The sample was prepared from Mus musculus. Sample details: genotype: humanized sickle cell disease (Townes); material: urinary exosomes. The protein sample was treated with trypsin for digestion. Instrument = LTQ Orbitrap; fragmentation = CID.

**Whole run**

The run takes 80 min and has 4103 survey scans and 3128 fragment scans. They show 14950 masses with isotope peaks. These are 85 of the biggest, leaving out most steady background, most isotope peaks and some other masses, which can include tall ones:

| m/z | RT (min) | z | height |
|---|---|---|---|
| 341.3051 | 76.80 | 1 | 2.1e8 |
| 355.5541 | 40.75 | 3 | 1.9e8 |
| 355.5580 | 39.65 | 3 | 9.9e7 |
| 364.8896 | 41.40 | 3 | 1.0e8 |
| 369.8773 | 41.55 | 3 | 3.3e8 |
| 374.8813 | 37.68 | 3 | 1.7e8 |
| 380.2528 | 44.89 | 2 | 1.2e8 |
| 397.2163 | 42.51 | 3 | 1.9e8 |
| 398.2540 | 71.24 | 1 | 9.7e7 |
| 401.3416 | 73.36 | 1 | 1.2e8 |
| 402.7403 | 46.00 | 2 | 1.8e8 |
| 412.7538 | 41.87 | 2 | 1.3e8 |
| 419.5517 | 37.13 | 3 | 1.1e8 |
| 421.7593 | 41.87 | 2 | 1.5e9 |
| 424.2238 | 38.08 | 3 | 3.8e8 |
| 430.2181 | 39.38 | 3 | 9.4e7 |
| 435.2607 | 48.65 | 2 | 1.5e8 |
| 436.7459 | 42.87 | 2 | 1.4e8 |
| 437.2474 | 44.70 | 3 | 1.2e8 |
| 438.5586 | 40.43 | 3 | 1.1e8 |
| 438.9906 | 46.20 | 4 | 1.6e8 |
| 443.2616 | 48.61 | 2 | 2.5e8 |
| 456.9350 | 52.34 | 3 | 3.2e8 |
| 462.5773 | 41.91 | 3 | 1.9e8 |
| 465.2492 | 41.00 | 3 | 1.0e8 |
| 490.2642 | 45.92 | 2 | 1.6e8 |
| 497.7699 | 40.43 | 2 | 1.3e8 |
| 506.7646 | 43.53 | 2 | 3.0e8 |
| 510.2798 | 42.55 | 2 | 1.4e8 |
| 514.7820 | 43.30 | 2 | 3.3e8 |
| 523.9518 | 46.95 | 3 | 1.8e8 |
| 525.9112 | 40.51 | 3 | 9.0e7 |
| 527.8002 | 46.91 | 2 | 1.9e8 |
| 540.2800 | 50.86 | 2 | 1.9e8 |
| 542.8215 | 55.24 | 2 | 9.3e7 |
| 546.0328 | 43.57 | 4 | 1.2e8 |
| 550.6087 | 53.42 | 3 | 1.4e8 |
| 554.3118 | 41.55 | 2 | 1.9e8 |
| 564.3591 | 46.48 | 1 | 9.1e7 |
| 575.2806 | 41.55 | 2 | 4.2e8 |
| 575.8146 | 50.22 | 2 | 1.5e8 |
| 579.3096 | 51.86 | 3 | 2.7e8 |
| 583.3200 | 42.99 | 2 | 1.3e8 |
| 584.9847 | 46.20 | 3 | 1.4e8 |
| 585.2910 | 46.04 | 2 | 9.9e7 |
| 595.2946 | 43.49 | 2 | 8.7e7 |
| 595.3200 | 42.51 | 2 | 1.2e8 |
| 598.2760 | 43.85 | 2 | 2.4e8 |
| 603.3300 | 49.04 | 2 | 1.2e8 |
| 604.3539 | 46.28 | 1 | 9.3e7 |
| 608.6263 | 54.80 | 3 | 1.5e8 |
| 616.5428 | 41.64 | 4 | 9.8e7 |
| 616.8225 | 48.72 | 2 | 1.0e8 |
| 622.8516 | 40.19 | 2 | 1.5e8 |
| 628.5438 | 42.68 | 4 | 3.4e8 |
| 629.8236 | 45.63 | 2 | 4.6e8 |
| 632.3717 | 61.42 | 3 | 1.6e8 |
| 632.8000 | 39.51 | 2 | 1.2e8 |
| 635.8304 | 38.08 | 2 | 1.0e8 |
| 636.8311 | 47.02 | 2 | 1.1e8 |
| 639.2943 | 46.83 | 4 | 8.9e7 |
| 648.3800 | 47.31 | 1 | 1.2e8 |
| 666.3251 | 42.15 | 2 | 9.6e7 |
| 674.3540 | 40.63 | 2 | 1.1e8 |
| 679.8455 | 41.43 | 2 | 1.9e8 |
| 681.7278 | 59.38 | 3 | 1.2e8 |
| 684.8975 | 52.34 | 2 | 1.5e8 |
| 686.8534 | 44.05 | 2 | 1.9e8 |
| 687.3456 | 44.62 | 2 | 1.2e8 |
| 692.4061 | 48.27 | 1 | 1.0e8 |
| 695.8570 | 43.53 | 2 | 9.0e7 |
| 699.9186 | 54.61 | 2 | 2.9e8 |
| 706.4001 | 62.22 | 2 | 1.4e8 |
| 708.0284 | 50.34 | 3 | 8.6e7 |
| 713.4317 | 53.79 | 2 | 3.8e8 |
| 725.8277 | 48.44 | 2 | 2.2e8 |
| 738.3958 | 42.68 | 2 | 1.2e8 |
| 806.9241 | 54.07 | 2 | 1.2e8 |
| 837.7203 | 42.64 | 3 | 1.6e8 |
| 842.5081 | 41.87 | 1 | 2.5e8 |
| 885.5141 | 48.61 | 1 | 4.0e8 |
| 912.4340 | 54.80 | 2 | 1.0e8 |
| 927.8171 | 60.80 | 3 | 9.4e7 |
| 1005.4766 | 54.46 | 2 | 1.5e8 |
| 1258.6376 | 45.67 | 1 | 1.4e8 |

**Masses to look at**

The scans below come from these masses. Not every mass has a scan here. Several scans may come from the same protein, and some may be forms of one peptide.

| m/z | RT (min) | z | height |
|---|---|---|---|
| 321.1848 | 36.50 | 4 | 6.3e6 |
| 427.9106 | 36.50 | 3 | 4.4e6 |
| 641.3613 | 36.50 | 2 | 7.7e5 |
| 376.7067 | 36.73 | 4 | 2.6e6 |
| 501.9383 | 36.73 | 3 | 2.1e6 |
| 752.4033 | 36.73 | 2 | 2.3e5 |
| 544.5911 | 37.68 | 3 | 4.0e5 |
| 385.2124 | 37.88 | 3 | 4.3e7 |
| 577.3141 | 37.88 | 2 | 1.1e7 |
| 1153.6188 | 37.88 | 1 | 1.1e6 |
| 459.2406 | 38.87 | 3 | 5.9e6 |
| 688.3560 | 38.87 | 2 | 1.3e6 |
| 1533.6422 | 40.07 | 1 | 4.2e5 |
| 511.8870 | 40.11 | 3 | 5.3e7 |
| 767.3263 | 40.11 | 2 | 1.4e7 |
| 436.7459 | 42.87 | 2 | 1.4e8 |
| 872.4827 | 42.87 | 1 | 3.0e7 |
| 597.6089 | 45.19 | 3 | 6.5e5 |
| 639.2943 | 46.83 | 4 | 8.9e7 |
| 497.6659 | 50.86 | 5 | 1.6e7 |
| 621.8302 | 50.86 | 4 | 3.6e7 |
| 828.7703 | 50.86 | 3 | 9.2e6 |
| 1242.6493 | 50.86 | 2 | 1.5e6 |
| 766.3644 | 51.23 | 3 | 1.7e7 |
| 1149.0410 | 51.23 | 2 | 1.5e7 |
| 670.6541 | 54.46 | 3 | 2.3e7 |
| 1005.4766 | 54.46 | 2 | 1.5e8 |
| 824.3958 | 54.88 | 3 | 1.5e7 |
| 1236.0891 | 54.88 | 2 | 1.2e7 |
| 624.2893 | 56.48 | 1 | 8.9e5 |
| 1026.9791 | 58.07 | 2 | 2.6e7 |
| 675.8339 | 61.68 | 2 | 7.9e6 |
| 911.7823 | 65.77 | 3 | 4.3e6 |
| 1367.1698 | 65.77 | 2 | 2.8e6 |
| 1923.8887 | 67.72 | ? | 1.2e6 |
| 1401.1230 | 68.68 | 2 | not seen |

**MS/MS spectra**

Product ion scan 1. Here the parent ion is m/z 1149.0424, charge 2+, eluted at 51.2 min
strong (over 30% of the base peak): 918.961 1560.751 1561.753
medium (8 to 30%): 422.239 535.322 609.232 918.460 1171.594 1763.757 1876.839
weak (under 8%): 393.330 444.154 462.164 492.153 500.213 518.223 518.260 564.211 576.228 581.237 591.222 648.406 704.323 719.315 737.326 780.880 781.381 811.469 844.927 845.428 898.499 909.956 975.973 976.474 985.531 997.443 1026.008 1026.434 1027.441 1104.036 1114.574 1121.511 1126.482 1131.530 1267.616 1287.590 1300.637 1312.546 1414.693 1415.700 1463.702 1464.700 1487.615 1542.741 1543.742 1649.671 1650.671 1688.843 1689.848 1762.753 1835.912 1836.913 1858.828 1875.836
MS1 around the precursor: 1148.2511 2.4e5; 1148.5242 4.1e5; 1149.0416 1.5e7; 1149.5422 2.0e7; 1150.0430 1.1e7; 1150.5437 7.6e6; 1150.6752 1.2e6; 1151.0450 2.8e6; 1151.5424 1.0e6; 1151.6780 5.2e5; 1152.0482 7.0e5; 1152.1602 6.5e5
Fragment matches: {"422.239": "y3", "535.322": "y4", "648.406": "y5", "811.469": "y6", "898.499": "y7", "985.531": "y8", "1114.574": "y9", "1171.594": "y10", "1300.637": "y11", "1463.702": "y12", "1560.751": "y13", "780.880": "y13^2", "1688.843": "y14", "844.927": "y14^2", "1835.912": "y15", "918.460": "y15^2", "975.973": "y16^2", "462.164": "b4", "609.232": "b5", "737.326": "b6", "997.443": "b8", "1126.482": "b9", "1312.546": "b11", "1649.671": "b14", "1762.753": "b15", "1875.836": "b16", "1542.741": "y13-H2O", "909.956": "y15-NH3^2", "444.154": "b4-H2O", "591.222": "b5-H2O", "719.315": "b6-H2O", "1858.828": "b16-NH3", "581.237": "a5", "518.260": "int KPYE", "576.228": "int PYEGE", "781.381": "y13^2 isotope", "845.428": "y14^2 isotope", "918.961": "y15^2 isotope", "976.474": "y16^2 isotope", "1543.742": "y13-H2O isotope", "1561.753": "y13 isotope", "1650.671": "b14 isotope", "1689.848": "y14 isotope", "1763.757": "b15 isotope", "1836.913": "y15 isotope"}
Proposed peptide: SC[+57.0215]VDFKPYEGESSYIIFQK
Probability correct: 0.99
Source protein: Meprin A subunit alpha (Mep1a, P28825)

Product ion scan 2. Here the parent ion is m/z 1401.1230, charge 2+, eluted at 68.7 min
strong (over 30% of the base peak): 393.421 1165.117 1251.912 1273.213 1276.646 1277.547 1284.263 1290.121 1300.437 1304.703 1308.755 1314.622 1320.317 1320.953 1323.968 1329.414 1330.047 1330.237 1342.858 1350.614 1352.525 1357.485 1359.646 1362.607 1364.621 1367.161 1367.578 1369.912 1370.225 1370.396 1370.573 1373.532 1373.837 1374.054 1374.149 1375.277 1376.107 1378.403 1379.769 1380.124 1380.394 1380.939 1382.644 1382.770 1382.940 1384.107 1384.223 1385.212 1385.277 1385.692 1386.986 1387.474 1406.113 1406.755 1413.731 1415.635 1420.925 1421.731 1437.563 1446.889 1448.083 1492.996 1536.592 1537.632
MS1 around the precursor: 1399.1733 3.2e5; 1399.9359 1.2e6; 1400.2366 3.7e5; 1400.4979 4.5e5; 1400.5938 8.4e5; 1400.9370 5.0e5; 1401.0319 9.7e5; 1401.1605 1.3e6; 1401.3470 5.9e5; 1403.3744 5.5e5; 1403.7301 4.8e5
Fragment matches: nothing assigned
Proposed peptide: no reliable match

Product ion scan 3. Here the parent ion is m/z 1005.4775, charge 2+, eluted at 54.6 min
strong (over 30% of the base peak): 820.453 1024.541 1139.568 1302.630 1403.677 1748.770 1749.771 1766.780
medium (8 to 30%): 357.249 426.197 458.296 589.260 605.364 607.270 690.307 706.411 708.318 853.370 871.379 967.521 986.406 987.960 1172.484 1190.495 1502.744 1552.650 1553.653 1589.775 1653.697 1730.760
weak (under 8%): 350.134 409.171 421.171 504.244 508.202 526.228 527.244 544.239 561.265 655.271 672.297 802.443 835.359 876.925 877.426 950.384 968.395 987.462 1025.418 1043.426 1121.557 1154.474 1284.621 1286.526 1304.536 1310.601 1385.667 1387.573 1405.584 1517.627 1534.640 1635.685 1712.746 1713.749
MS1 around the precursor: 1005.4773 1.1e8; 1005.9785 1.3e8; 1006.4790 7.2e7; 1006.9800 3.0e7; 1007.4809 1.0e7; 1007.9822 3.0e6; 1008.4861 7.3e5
Fragment matches: {"357.249": "y3", "458.296": "y4", "605.364": "y5", "706.411": "y6", "820.453": "y7", "967.521": "y8", "1024.541": "y9", "1139.568": "y10", "1302.630": "y11", "1403.677": "y12", "1502.744": "y13", "1589.775": "y14", "876.925": "y15^2", "421.171": "b4", "508.202": "b5", "607.270": "b6", "708.318": "b7", "871.379": "b8", "986.406": "b9", "1043.426": "b10", "1190.495": "b11", "1304.536": "b12", "1405.584": "b13", "1552.650": "b14", "1653.697": "b15", "1766.780": "b16", "802.443": "y7-H2O", "1121.557": "y10-H2O", "1284.621": "y11-H2O", "1385.667": "y12-H2O", "589.260": "b6-H2O", "690.307": "b7-H2O", "853.370": "b8-H2O", "968.395": "b9-H2O", "1025.418": "b10-H2O", "1172.484": "b11-H2O", "1286.526": "b12-H2O", "1387.573": "b13-H2O", "1534.640": "b14-H2O", "1635.685": "b15-H2O", "1748.770": "b16-H2O", "1749.771": "b16-NH3", "350.134": "int GEY", "877.426": "y15^2 isotope", "1553.653": "b14 isotope"}
Proposed peptide: AGEYSVTYDGFNTFTIPK
Probability correct: 0.99
Source protein: Major urinary protein 11 (Mup11, P04938) (or a close relative)

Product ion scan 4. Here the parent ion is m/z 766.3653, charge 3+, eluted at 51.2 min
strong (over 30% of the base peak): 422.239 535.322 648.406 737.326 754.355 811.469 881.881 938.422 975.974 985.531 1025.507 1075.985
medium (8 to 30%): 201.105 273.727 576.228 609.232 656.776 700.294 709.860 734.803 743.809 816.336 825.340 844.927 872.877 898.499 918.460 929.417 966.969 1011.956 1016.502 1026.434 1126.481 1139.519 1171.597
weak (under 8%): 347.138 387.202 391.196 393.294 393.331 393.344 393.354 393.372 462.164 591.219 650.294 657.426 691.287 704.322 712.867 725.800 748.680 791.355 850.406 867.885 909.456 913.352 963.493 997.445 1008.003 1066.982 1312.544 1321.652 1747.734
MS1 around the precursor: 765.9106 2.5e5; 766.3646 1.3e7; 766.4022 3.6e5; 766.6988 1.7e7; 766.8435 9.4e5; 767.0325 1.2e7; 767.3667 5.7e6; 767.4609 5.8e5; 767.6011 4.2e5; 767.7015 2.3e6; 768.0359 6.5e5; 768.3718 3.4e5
Same neutral mass as scan 1, in a different charge state and at about the same time. Recurring here: scan 1's y5, y6, y7, y8, y10, y14^2, y15^2 and y16^2.
Fragment matches: {"422.239": "y3", "535.322": "y4", "648.406": "y5", "811.469": "y6", "898.499": "y7", "985.531": "y8", "1171.597": "y10", "844.927": "y14^2", "918.460": "y15^2", "975.974": "y16^2", "1025.507": "y17^2", "347.138": "b3", "462.164": "b4", "609.232": "b5", "737.326": "b6", "997.445": "b8", "1126.481": "b9", "1312.544": "b11", "656.776": "b11^2", "700.294": "b12^2", "743.809": "b13^2", "825.340": "b14^2", "881.881": "b15^2", "938.422": "b16^2", "1011.956": "b17^2", "1075.985": "b18^2", "909.456": "y15-H2O^2", "966.969": "y16-H2O^2", "1016.502": "y17-H2O^2", "591.219": "b5-H2O", "691.287": "b12-H2O^2", "734.803": "b13-H2O^2", "816.336": "b14-H2O^2", "872.877": "b15-H2O^2", "929.417": "b16-H2O^2", "1066.982": "b18-H2O^2", "391.196": "int DFK", "576.228": "int PYEGE"}
Proposed peptide: SC[+57.0215]VDFKPYEGESSYIIFQK
Probability correct: 0.99
Source protein: Meprin A subunit alpha (Mep1a, P28825)

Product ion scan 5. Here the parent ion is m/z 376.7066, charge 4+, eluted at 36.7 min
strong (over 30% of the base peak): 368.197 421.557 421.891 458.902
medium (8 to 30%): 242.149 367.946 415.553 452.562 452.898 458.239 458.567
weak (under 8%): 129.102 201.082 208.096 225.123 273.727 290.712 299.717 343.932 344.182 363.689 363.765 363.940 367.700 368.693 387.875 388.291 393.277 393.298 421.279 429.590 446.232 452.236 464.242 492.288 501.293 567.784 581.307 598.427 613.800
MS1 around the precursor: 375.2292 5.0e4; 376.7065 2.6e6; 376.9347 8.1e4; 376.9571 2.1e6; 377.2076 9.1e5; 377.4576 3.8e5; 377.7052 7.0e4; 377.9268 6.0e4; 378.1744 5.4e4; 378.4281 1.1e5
Fragment matches: {"388.291": "y3", "598.427": "y5", "299.717": "y5^2", "363.765": "y6^2", "421.279": "y7^2", "501.293": "y8^2", "581.307": "y9^2", "387.875": "y9^3", "421.557": "y10^3", "464.242": "y11^3", "242.149": "b2", "129.102": "y1-H2O", "492.288": "y8-H2O^2", "225.123": "b2-NH3", "421.891": "y10^3 isotope"}
Proposed peptide: LQTC[+57.0215]C[+57.0215]DKPLLKK
Probability correct: 0.99
Source protein: Albumin (Alb, P07724)

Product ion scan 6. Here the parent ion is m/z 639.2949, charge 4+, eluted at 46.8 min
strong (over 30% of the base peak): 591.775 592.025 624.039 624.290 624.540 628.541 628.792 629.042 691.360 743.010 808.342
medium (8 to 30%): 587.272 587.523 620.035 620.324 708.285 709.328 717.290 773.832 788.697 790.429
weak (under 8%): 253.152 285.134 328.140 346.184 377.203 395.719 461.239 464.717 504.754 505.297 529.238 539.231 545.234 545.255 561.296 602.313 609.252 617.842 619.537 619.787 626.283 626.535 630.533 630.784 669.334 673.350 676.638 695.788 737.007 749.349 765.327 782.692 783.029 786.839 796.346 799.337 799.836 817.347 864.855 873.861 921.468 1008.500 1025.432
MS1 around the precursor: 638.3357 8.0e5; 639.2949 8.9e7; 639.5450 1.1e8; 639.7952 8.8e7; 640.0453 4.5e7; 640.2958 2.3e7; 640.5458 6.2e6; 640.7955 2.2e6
Fragment matches: {"377.203": "y3", "505.297": "y4", "253.152": "y4^2", "620.324": "y5", "691.360": "y6", "346.184": "y6^2", "790.429": "y7", "395.719": "y7^2", "921.468": "y8", "461.239": "y8^2", "1008.500": "y9", "504.754": "y9^2", "561.296": "y10^2", "669.334": "y12^2", "749.349": "y13^2", "709.328": "y18^3", "743.010": "y19^3", "788.697": "y20^3", "591.775": "y20^4", "328.140": "b2", "464.717": "b7^2", "529.238": "b8^2", "609.252": "b9^2", "717.290": "b11^2", "773.832": "b12^2", "817.347": "b13^2", "545.234": "b13^3", "1025.432": "b17^2", "602.313": "y5-H2O", "673.350": "y6-H2O", "708.285": "b11-H2O^2", "808.342": "b13-H2O^2", "873.861": "b14-H2O^2", "592.025": "y20^4 isotope"}
Proposed peptide: [+43.0058]-FHTVRDEEC[+57.0215]SELSMVADKTEK
Probability correct: 0.80
Source protein: Major urinary protein 11 (Mup11, P04938) (or a close relative), if the peptide is right

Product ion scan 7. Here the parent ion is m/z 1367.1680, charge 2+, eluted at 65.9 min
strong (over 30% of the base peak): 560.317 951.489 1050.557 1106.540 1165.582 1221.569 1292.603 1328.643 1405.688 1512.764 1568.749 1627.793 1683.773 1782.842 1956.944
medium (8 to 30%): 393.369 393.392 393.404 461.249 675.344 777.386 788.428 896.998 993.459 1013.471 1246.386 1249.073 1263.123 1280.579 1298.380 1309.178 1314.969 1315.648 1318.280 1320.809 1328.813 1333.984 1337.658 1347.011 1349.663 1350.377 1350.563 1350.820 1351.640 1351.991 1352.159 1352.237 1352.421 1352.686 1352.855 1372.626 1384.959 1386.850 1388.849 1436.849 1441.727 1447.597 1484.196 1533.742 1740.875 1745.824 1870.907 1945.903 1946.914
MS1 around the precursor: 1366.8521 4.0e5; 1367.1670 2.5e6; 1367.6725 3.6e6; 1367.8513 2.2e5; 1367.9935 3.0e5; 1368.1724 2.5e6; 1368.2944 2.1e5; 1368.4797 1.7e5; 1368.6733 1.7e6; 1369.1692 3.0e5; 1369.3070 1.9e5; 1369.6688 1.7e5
Fragment matches: {"461.249": "y3", "560.317": "y4", "675.344": "y5", "788.428": "y6", "951.489": "y7", "1050.557": "y8", "1165.582": "y9", "1328.643": "y10", "1441.727": "y11", "1512.764": "y12", "1627.793": "y13", "1740.875": "y14", "1956.944": "y16", "1263.123": "y22^2", "777.386": "b8", "993.459": "b10", "1106.540": "b11", "1221.569": "b12", "1292.603": "b13", "1405.688": "b14", "1568.749": "b15", "1683.773": "b16", "1782.842": "b17", "1945.903": "b18", "1946.914": "b18 isotope"}
Proposed peptide: HAAPTEAVSEIDALYDVYLDVWQK
Probability correct: 0.98
Source protein: Deoxyribonuclease-1 (Dnase1, P49183)

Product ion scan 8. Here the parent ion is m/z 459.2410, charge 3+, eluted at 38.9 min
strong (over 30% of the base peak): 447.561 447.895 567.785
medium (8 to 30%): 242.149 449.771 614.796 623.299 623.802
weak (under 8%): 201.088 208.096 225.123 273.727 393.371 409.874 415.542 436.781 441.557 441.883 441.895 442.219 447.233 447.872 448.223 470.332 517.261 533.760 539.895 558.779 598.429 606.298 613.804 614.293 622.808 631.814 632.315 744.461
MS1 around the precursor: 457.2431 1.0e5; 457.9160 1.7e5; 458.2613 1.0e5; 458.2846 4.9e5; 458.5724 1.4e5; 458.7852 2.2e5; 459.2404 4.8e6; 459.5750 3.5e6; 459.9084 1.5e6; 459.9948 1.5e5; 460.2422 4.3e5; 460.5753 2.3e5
Relative to scan 5, this peptide measures about 128.10 Da lighter. Shared peaks include scan 5's b2. Moved by the same mass, divided by the ion's charge: that scan's y5 to 470.332 (y4 here), y9^2 to 517.261 (y8^2 here).
Fragment matches: {"470.332": "y4", "598.429": "y5", "517.261": "y8^2", "567.785": "y9^2", "631.814": "y10^2", "242.149": "b2", "558.779": "y9-H2O^2", "622.808": "y10-H2O^2", "623.299": "y10-NH3^2", "225.123": "b2-NH3", "606.298": "b10-H2O^2", "623.802": "y10-NH3^2 isotope", "632.315": "y10^2 isotope"}
Proposed peptide: LQTC[+57.0215]C[+57.0215]DKPLLK
Probability correct: 0.99
Source protein: Albumin (Alb, P07724)

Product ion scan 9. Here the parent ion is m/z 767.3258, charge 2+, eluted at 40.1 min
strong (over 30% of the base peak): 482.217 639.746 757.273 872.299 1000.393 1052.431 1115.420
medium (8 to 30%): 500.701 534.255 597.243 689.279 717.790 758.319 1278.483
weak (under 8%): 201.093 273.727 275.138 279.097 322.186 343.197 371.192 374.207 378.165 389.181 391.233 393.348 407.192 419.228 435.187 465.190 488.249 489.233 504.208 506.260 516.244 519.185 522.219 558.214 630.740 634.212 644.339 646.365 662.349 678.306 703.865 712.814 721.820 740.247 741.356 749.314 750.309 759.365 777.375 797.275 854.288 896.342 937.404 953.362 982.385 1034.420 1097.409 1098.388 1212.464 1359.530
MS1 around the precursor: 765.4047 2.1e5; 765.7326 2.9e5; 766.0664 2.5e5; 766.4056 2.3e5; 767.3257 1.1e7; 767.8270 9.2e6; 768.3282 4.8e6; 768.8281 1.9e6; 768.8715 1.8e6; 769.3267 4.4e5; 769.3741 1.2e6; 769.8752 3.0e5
Fragment matches: {"322.186": "y2", "482.217": "y3", "597.243": "y4", "757.273": "y5", "872.299": "y6", "1000.393": "y7", "500.701": "y7^2", "1115.420": "y8", "558.214": "y8^2", "1278.483": "y9", "639.746": "y9^2", "689.279": "y10^2", "717.790": "y11^2", "419.228": "b4", "534.255": "b5", "662.349": "b6", "777.375": "b7", "937.404": "b8", "1052.431": "b9", "1212.464": "b10", "1359.530": "b11", "465.190": "y3-NH3", "740.247": "y5-NH3", "854.288": "y6-H2O", "982.385": "y7-H2O", "1097.409": "y8-H2O", "1098.388": "y8-NH3", "630.740": "y9-H2O^2", "516.244": "b5-H2O", "644.339": "b6-H2O", "759.365": "b7-H2O", "1034.420": "b9-H2O", "391.233": "a4", "506.260": "a5", "758.319": "p-H2O^2", "279.097": "int YD", "378.165": "int VYD", "407.192": "int YDK", "435.187": "int GVYD", "519.185": "int DKDC[+57.0215]", "522.219": "int YDKD"}
Proposed peptide: VGVYDKDC[+57.0215]DC[+57.0215]FR
Probability correct: 0.99
Source protein: Meprin A subunit alpha (Mep1a, P28825)

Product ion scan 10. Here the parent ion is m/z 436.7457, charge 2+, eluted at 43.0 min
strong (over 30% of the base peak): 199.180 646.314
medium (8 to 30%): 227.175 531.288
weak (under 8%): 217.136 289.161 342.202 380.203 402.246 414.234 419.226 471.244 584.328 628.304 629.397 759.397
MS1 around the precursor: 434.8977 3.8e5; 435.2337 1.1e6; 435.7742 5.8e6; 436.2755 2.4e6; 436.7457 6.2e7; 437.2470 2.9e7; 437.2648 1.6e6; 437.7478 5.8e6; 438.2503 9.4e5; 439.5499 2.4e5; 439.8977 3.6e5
Fragment matches: {"289.161": "y2", "402.246": "y3", "531.288": "y4", "646.314": "y5", "759.397": "y6", "380.203": "y6^2", "227.175": "b2", "342.202": "b3", "471.244": "b4", "584.328": "b5", "628.304": "y5-H2O", "199.180": "a2"}
Proposed peptide: LLDELNR
Probability correct: 0.99
Source protein: Deoxyribonuclease-1 (Dnase1, P49183)

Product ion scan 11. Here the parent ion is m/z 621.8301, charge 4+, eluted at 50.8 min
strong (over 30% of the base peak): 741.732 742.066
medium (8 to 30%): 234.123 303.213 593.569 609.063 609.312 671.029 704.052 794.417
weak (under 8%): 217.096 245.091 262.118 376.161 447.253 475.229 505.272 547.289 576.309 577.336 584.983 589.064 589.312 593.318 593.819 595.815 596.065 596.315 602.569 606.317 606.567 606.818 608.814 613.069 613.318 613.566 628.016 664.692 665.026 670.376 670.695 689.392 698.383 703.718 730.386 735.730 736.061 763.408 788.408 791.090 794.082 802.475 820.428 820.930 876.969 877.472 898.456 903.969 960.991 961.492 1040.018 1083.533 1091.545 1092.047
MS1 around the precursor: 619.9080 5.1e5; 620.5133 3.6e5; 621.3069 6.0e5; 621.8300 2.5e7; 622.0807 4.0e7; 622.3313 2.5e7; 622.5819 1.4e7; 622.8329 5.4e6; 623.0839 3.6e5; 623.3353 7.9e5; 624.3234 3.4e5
Fragment matches: {"303.213": "y2", "505.272": "y4", "576.309": "y5", "689.392": "y6", "802.475": "y7", "577.336": "y10^2", "670.376": "y11^2", "447.253": "y11^3", "763.408": "y13^2", "820.428": "y14^2", "547.289": "y14^3", "876.969": "y15^2", "584.983": "y15^3", "670.695": "y17^3", "703.718": "y18^3", "741.732": "y19^3", "593.318": "y20^4", "262.118": "b2", "376.161": "b3", "475.229": "b4", "898.456": "b15^2", "1091.545": "b19^2", "245.091": "b2-NH3", "234.123": "a2", "593.569": "y20^4 isotope", "593.819": "y20^4 2nd isotope", "671.029": "y17^3 isotope", "704.052": "y18^3 isotope", "742.066": "y19^3 isotope", "820.930": "y14^2 isotope", "877.472": "y15^2 isotope", "1092.047": "b19^2 isotope"}
Proposed peptide: NFNVEKINGEWHTIILASDKR
Probability correct: 0.99
Source protein: Major urinary protein 11 (Mup11, P04938) (or a close relative)

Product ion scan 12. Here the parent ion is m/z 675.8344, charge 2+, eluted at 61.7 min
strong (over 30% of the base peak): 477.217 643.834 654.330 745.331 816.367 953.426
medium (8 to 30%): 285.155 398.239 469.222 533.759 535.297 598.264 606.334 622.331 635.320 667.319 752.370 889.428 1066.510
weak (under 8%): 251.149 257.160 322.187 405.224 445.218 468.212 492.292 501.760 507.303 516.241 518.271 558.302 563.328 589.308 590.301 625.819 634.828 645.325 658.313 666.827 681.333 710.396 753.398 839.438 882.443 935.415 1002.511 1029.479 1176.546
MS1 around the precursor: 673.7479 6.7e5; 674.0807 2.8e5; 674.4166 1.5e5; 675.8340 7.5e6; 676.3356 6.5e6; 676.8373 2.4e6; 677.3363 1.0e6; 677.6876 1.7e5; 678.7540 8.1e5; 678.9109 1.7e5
Fragment matches: {"322.187": "y2", "469.222": "y3", "598.264": "y4", "745.331": "y5", "816.367": "y6", "953.426": "y7", "477.217": "y7^2", "1066.510": "y8", "533.759": "y8^2", "590.301": "y9^2", "625.819": "y10^2", "285.155": "b3", "398.239": "b4", "535.297": "b5", "606.334": "b6", "753.398": "b7", "882.443": "b8", "1029.479": "b9", "1176.546": "b10", "405.224": "y3-CH4SO", "681.333": "y5-CH4SO", "752.370": "y6-CH4SO", "889.428": "y7-CH4SO", "935.415": "y7-H2O", "445.218": "y7-CH4SO^2", "468.212": "y7-H2O^2", "1002.511": "y8-CH4SO", "501.760": "y8-CH4SO^2", "558.302": "y9-CH4SO^2", "257.160": "a3", "507.303": "a5", "643.834": "p-CH4SO^2", "666.827": "p-H2O^2", "667.319": "p-NH3^2", "251.149": "int LH"}
Proposed peptide: [+43.0058]-GAILHAFEM[+15.9949]FR
Probability correct: 0.80
Source protein: Meprin A subunit alpha (Mep1a, P28825), if the peptide is right

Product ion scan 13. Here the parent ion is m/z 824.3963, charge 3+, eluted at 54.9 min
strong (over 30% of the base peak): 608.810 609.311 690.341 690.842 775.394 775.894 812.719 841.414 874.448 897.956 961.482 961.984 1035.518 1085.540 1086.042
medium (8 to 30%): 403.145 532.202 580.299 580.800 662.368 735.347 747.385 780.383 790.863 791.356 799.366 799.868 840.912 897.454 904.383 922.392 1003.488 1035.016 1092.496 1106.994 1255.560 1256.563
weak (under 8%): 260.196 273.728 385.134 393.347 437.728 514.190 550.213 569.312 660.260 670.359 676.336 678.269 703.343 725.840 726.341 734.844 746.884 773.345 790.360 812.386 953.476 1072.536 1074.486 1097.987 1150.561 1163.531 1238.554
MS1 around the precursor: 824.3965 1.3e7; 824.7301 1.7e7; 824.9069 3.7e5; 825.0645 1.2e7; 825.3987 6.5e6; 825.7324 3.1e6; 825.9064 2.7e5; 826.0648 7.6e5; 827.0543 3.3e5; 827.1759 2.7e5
Fragment matches: {"260.196": "y2", "662.368": "y6", "874.448": "y8", "437.728": "y8^2", "1003.488": "y9", "580.299": "y10^2", "608.810": "y11^2", "690.341": "y12^2", "746.884": "y13^2", "775.394": "y14^2", "840.912": "y15^2", "897.454": "y16^2", "961.482": "y17^2", "1035.016": "y18^2", "1085.540": "y19^2", "403.145": "b4", "550.213": "b5", "678.269": "b6", "791.356": "b7", "922.392": "b8", "1092.496": "b10", "1255.560": "b11", "734.844": "b13^2", "799.366": "b14^2", "385.134": "b4-H2O", "532.202": "b5-H2O", "660.260": "b6-H2O", "773.345": "b7-H2O", "904.383": "b8-H2O", "1074.486": "b10-H2O", "725.840": "b13-H2O^2", "790.360": "b14-H2O^2", "1097.987": "b20-NH3^2", "580.800": "y10^2 isotope", "609.311": "y11^2 isotope", "690.842": "y12^2 isotope", "726.341": "b13-H2O^2 isotope", "775.894": "y14^2 isotope", "790.863": "b14-H2O^2 isotope", "799.868": "b14^2 isotope", "841.414": "y15^2 isotope", "897.956": "y16^2 isotope", "1256.563": "b11 isotope"}
Proposed peptide: DGETFQLMGLYGREPDLSSDIK
Probability correct: 0.99
Source protein: Major urinary protein 11 (Mup11, P04938) (or a close relative)

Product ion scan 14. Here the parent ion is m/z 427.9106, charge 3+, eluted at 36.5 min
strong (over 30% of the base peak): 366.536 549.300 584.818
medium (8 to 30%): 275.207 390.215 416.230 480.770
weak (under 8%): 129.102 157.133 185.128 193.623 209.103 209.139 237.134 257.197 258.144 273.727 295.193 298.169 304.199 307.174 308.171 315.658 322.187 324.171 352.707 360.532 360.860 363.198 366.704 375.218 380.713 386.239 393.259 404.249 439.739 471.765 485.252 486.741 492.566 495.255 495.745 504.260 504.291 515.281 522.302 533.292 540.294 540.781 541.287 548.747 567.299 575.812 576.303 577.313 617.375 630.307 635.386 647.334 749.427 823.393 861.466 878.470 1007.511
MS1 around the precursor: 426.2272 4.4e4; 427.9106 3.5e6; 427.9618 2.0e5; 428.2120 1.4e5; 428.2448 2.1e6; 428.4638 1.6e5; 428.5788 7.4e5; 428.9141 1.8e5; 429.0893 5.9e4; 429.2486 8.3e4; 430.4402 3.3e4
Fragment matches: {"275.207": "y2", "404.249": "y3", "533.292": "y4", "647.334": "y5", "324.171": "y5^2", "380.713": "y6^2", "861.466": "y7", "480.770": "y8^2", "549.300": "y9^2", "366.536": "y9^3", "584.818": "y10^2", "390.215": "y10^3", "185.128": "b2", "322.187": "b3", "522.302": "b5", "635.386": "b6", "749.427": "b7", "375.218": "b7^2", "878.470": "b8", "439.739": "b8^2", "1007.511": "b9", "504.260": "b9^2", "129.102": "y1-H2O", "257.197": "y2-H2O", "386.239": "y3-H2O", "193.623": "y3-H2O^2", "515.281": "y4-H2O", "258.144": "y4-H2O^2", "630.307": "y5-NH3", "315.658": "y5-NH3^2", "471.765": "y8-H2O^2", "540.294": "y9-H2O^2", "540.781": "y9-NH3^2", "575.812": "y10-H2O^2", "576.303": "y10-NH3^2", "504.291": "b5-H2O", "617.375": "b6-H2O", "366.704": "b7-NH3^2", "495.255": "b9-H2O^2", "495.745": "b9-NH3^2", "157.133": "a2", "209.103": "int AH", "209.139": "int HV-CO", "237.134": "int HV", "308.171": "int AHV", "541.287": "y9-NH3^2 isotope"}
Proposed peptide: IAHVTLNEEKK
Probability correct: 0.99
Source protein: Meprin A subunit alpha (Mep1a, P28825)

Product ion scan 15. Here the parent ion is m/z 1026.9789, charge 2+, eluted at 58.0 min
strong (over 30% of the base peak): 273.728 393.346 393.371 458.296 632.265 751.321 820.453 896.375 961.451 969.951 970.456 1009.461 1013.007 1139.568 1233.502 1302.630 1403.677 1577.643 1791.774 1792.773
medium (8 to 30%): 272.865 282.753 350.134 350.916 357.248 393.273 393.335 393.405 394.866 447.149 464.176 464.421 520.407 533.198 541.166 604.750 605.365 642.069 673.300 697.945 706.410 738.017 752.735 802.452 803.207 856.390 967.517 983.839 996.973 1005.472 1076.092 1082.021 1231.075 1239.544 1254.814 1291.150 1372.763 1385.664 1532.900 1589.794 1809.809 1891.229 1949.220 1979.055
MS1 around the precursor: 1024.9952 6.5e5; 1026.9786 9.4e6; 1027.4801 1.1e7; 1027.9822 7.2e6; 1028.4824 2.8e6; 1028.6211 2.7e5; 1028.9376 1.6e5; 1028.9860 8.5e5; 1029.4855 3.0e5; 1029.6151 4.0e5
Relative to scan 3, this peptide measures about 43.00 Da heavier. Shared peaks include scan 3's y4, y5, y6, y7, y8, y10, y11 and y12. Moved by the same mass: that scan's b4 to 464.176, b7 to 751.321, b11 to 1233.502.
Fragment matches: {"357.248": "y3", "458.296": "y4", "605.365": "y5", "706.410": "y6", "820.453": "y7", "967.517": "y8", "1139.568": "y10", "1302.630": "y11", "1403.677": "y12", "969.951": "y17^2", "464.176": "b4", "751.321": "b7", "1233.502": "b11", "1385.664": "y12-H2O", "533.198": "b5-H2O", "632.265": "b6-H2O", "896.375": "b8-H2O", "1577.643": "b14-H2O", "1791.774": "b16-H2O", "1792.773": "b16-NH3", "350.134": "int GEY", "970.456": "y17^2 isotope"}
Proposed peptide: [+43.0058]-AGEYSVTYDGFNTFTIPK
Probability correct: 0.75
Source protein: Major urinary protein 11 (Mup11, P04938) (or a close relative), if the peptide is right

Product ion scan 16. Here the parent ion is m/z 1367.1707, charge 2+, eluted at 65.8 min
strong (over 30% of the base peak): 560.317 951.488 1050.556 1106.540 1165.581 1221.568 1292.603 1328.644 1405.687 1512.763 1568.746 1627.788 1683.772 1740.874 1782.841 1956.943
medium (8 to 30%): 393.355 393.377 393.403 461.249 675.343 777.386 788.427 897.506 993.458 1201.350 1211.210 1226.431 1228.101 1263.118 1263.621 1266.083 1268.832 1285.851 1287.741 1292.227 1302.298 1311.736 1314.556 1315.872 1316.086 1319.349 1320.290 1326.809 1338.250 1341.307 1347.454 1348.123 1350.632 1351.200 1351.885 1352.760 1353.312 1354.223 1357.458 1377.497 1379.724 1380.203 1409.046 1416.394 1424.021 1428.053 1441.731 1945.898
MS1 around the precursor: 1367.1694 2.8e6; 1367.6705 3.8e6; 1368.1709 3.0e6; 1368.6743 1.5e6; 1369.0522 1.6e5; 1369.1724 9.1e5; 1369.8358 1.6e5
Same precursor as scan 7 and at about the same time. The peaks in common include that scan's y9, y10, y11, y12, y13, y14, y16 and y22^2.
Fragment matches: {"461.249": "y3", "560.317": "y4", "675.343": "y5", "788.427": "y6", "951.488": "y7", "1050.556": "y8", "1165.581": "y9", "1328.644": "y10", "1441.731": "y11", "1512.763": "y12", "1627.788": "y13", "1740.874": "y14", "1956.943": "y16", "1263.118": "y22^2", "777.386": "b8", "993.458": "b10", "1106.540": "b11", "1221.568": "b12", "1292.603": "b13", "1405.687": "b14", "1568.746": "b15", "1683.772": "b16", "1782.841": "b17", "1945.898": "b18", "1263.621": "y22^2 isotope"}
Proposed peptide: HAAPTEAVSEIDALYDVYLDVWQK
Probability correct: 0.99
Source protein: Deoxyribonuclease-1 (Dnase1, P49183)

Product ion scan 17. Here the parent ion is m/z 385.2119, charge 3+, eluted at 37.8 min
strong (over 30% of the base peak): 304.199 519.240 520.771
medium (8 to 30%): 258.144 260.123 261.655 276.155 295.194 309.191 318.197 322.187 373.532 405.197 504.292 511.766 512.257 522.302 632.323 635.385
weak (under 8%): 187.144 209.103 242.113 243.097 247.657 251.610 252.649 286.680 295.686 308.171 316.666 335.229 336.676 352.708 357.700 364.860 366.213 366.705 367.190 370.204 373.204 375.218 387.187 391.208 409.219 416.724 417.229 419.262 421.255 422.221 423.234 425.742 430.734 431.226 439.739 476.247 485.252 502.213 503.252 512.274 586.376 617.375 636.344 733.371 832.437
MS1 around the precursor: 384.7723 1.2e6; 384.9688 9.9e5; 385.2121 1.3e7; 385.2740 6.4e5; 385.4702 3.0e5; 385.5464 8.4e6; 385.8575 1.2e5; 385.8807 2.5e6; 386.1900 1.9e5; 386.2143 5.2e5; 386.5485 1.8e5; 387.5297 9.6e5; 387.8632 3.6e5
Relative to scan 14, this peptide measures about 128.10 Da lighter. Recurring here: that scan's b3, b5, b6, b7^2 and b8^2. Shifted by that mass, divided by the ion's charge: scan 14's y3 to 276.155 (y2 here), y4 to 405.197 (y3 here), y5 to 519.240 (y4 here), y5^2 to 260.123 (y4^2 here), y6^2 to 316.666 (y5^2 here).
Fragment matches: {"276.155": "y2", "405.197": "y3", "519.240": "y4", "260.123": "y4^2", "632.323": "y5", "316.666": "y5^2", "733.371": "y6", "367.190": "y6^2", "832.437": "y7", "416.724": "y7^2", "485.252": "y8^2", "520.771": "y9^2", "322.187": "b3", "421.255": "b4", "522.302": "b5", "261.655": "b5^2", "635.385": "b6", "318.197": "b6^2", "375.218": "b7^2", "439.739": "b8^2", "258.144": "y2-H2O", "387.187": "y3-H2O", "502.213": "y4-NH3", "251.610": "y4-NH3^2", "476.247": "y8-H2O^2", "511.766": "y9-H2O^2", "512.257": "y9-NH3^2", "504.292": "b5-H2O", "252.649": "b5-H2O^2", "617.375": "b6-H2O", "309.191": "b6-H2O^2", "366.213": "b7-H2O^2", "366.705": "b7-NH3^2", "430.734": "b8-H2O^2", "431.226": "b8-NH3^2", "209.103": "int AH", "308.171": "int AHV", "409.219": "int AHVT"}
Proposed peptide: IAHVTLNEEK
Probability correct: 0.99
Source protein: Meprin A subunit alpha (Mep1a, P28825)

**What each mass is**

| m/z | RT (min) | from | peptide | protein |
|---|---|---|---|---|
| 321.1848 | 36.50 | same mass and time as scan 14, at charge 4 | IAHVTLNEEKK | Mep1a |
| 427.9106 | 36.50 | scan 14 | IAHVTLNEEKK | Mep1a |
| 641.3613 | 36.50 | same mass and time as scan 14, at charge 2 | IAHVTLNEEKK | Mep1a |
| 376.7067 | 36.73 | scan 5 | LQTC[+57.0215]C[+57.0215]DKPLLKK | Alb |
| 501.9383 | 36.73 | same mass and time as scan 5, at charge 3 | LQTC[+57.0215]C[+57.0215]DKPLLKK | Alb |
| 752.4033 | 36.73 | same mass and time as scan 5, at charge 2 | LQTC[+57.0215]C[+57.0215]DKPLLKK | Alb |
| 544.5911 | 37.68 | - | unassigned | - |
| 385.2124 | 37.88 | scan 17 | IAHVTLNEEK | Mep1a |
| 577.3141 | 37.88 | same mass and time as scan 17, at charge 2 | IAHVTLNEEK | Mep1a |
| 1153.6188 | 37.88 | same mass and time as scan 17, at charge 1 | IAHVTLNEEK | Mep1a |
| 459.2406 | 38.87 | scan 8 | LQTC[+57.0215]C[+57.0215]DKPLLK | Alb |
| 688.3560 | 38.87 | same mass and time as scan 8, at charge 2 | LQTC[+57.0215]C[+57.0215]DKPLLK | Alb |
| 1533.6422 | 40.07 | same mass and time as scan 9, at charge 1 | VGVYDKDC[+57.0215]DC[+57.0215]FR | Mep1a |
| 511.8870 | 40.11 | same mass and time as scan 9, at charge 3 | VGVYDKDC[+57.0215]DC[+57.0215]FR | Mep1a |
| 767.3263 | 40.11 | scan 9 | VGVYDKDC[+57.0215]DC[+57.0215]FR | Mep1a |
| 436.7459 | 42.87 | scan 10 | LLDELNR | Dnase1 |
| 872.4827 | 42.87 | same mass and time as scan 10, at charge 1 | LLDELNR | Dnase1 |
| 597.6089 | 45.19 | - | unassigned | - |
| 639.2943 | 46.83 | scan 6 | [+43.0058]-FHTVRDEEC[+57.0215]SELSMVADKTEK (uncertain) | Mup11 (or a close relative), if the peptide is right |
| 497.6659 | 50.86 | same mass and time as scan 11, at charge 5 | NFNVEKINGEWHTIILASDKR | Mup11 (or a close relative) |
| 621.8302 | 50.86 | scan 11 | NFNVEKINGEWHTIILASDKR | Mup11 (or a close relative) |
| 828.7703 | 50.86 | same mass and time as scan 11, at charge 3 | NFNVEKINGEWHTIILASDKR | Mup11 (or a close relative) |
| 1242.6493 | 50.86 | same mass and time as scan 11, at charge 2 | NFNVEKINGEWHTIILASDKR | Mup11 (or a close relative) |
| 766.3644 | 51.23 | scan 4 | SC[+57.0215]VDFKPYEGESSYIIFQK | Mep1a |
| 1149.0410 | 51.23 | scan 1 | SC[+57.0215]VDFKPYEGESSYIIFQK | Mep1a |
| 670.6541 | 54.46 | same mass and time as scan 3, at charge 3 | AGEYSVTYDGFNTFTIPK | Mup11 (or a close relative) |
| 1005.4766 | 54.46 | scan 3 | AGEYSVTYDGFNTFTIPK | Mup11 (or a close relative) |
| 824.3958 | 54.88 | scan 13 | DGETFQLMGLYGREPDLSSDIK | Mup11 (or a close relative) |
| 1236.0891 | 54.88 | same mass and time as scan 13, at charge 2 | DGETFQLMGLYGREPDLSSDIK | Mup11 (or a close relative) |
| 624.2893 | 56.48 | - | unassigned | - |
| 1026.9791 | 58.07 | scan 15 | [+43.0058]-AGEYSVTYDGFNTFTIPK (uncertain) | Mup11 (or a close relative), if the peptide is right |
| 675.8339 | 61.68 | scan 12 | [+43.0058]-GAILHAFEM[+15.9949]FR (uncertain) | Mep1a, if the peptide is right |
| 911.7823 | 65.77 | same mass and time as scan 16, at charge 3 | HAAPTEAVSEIDALYDVYLDVWQK | Dnase1 |
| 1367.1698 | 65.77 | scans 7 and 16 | HAAPTEAVSEIDALYDVYLDVWQK | Dnase1 |
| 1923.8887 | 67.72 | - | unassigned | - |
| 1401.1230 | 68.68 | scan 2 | unassigned | - |

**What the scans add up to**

- Scans 1, 4, 9, 14 and 17: 4 peptides of Meprin A subunit alpha (Mep1a, P28825). These scans cover residues 105-123, 389-399 and 551-562 of its 747 residues. Scan 12 may belong here too.
- Scans 3, 11 and 13: 3 peptides of Major urinary protein 11 (Mup11, P04938). These scans cover residues 28-48, 96-113 and 129-150 of its 181 residues. Each could also come from a close relative. Scans 6 and 15 may belong here too.
- Scans 5 and 8: 2 peptides of Albumin (Alb, P07724). These scans cover residues 299-310 of its 608 residues.
- Scans 7, 10 and 16: 2 peptides of Deoxyribonuclease-1 (Dnase1, P49183). These scans cover residues 73-79 and 156-179 of its 284 residues.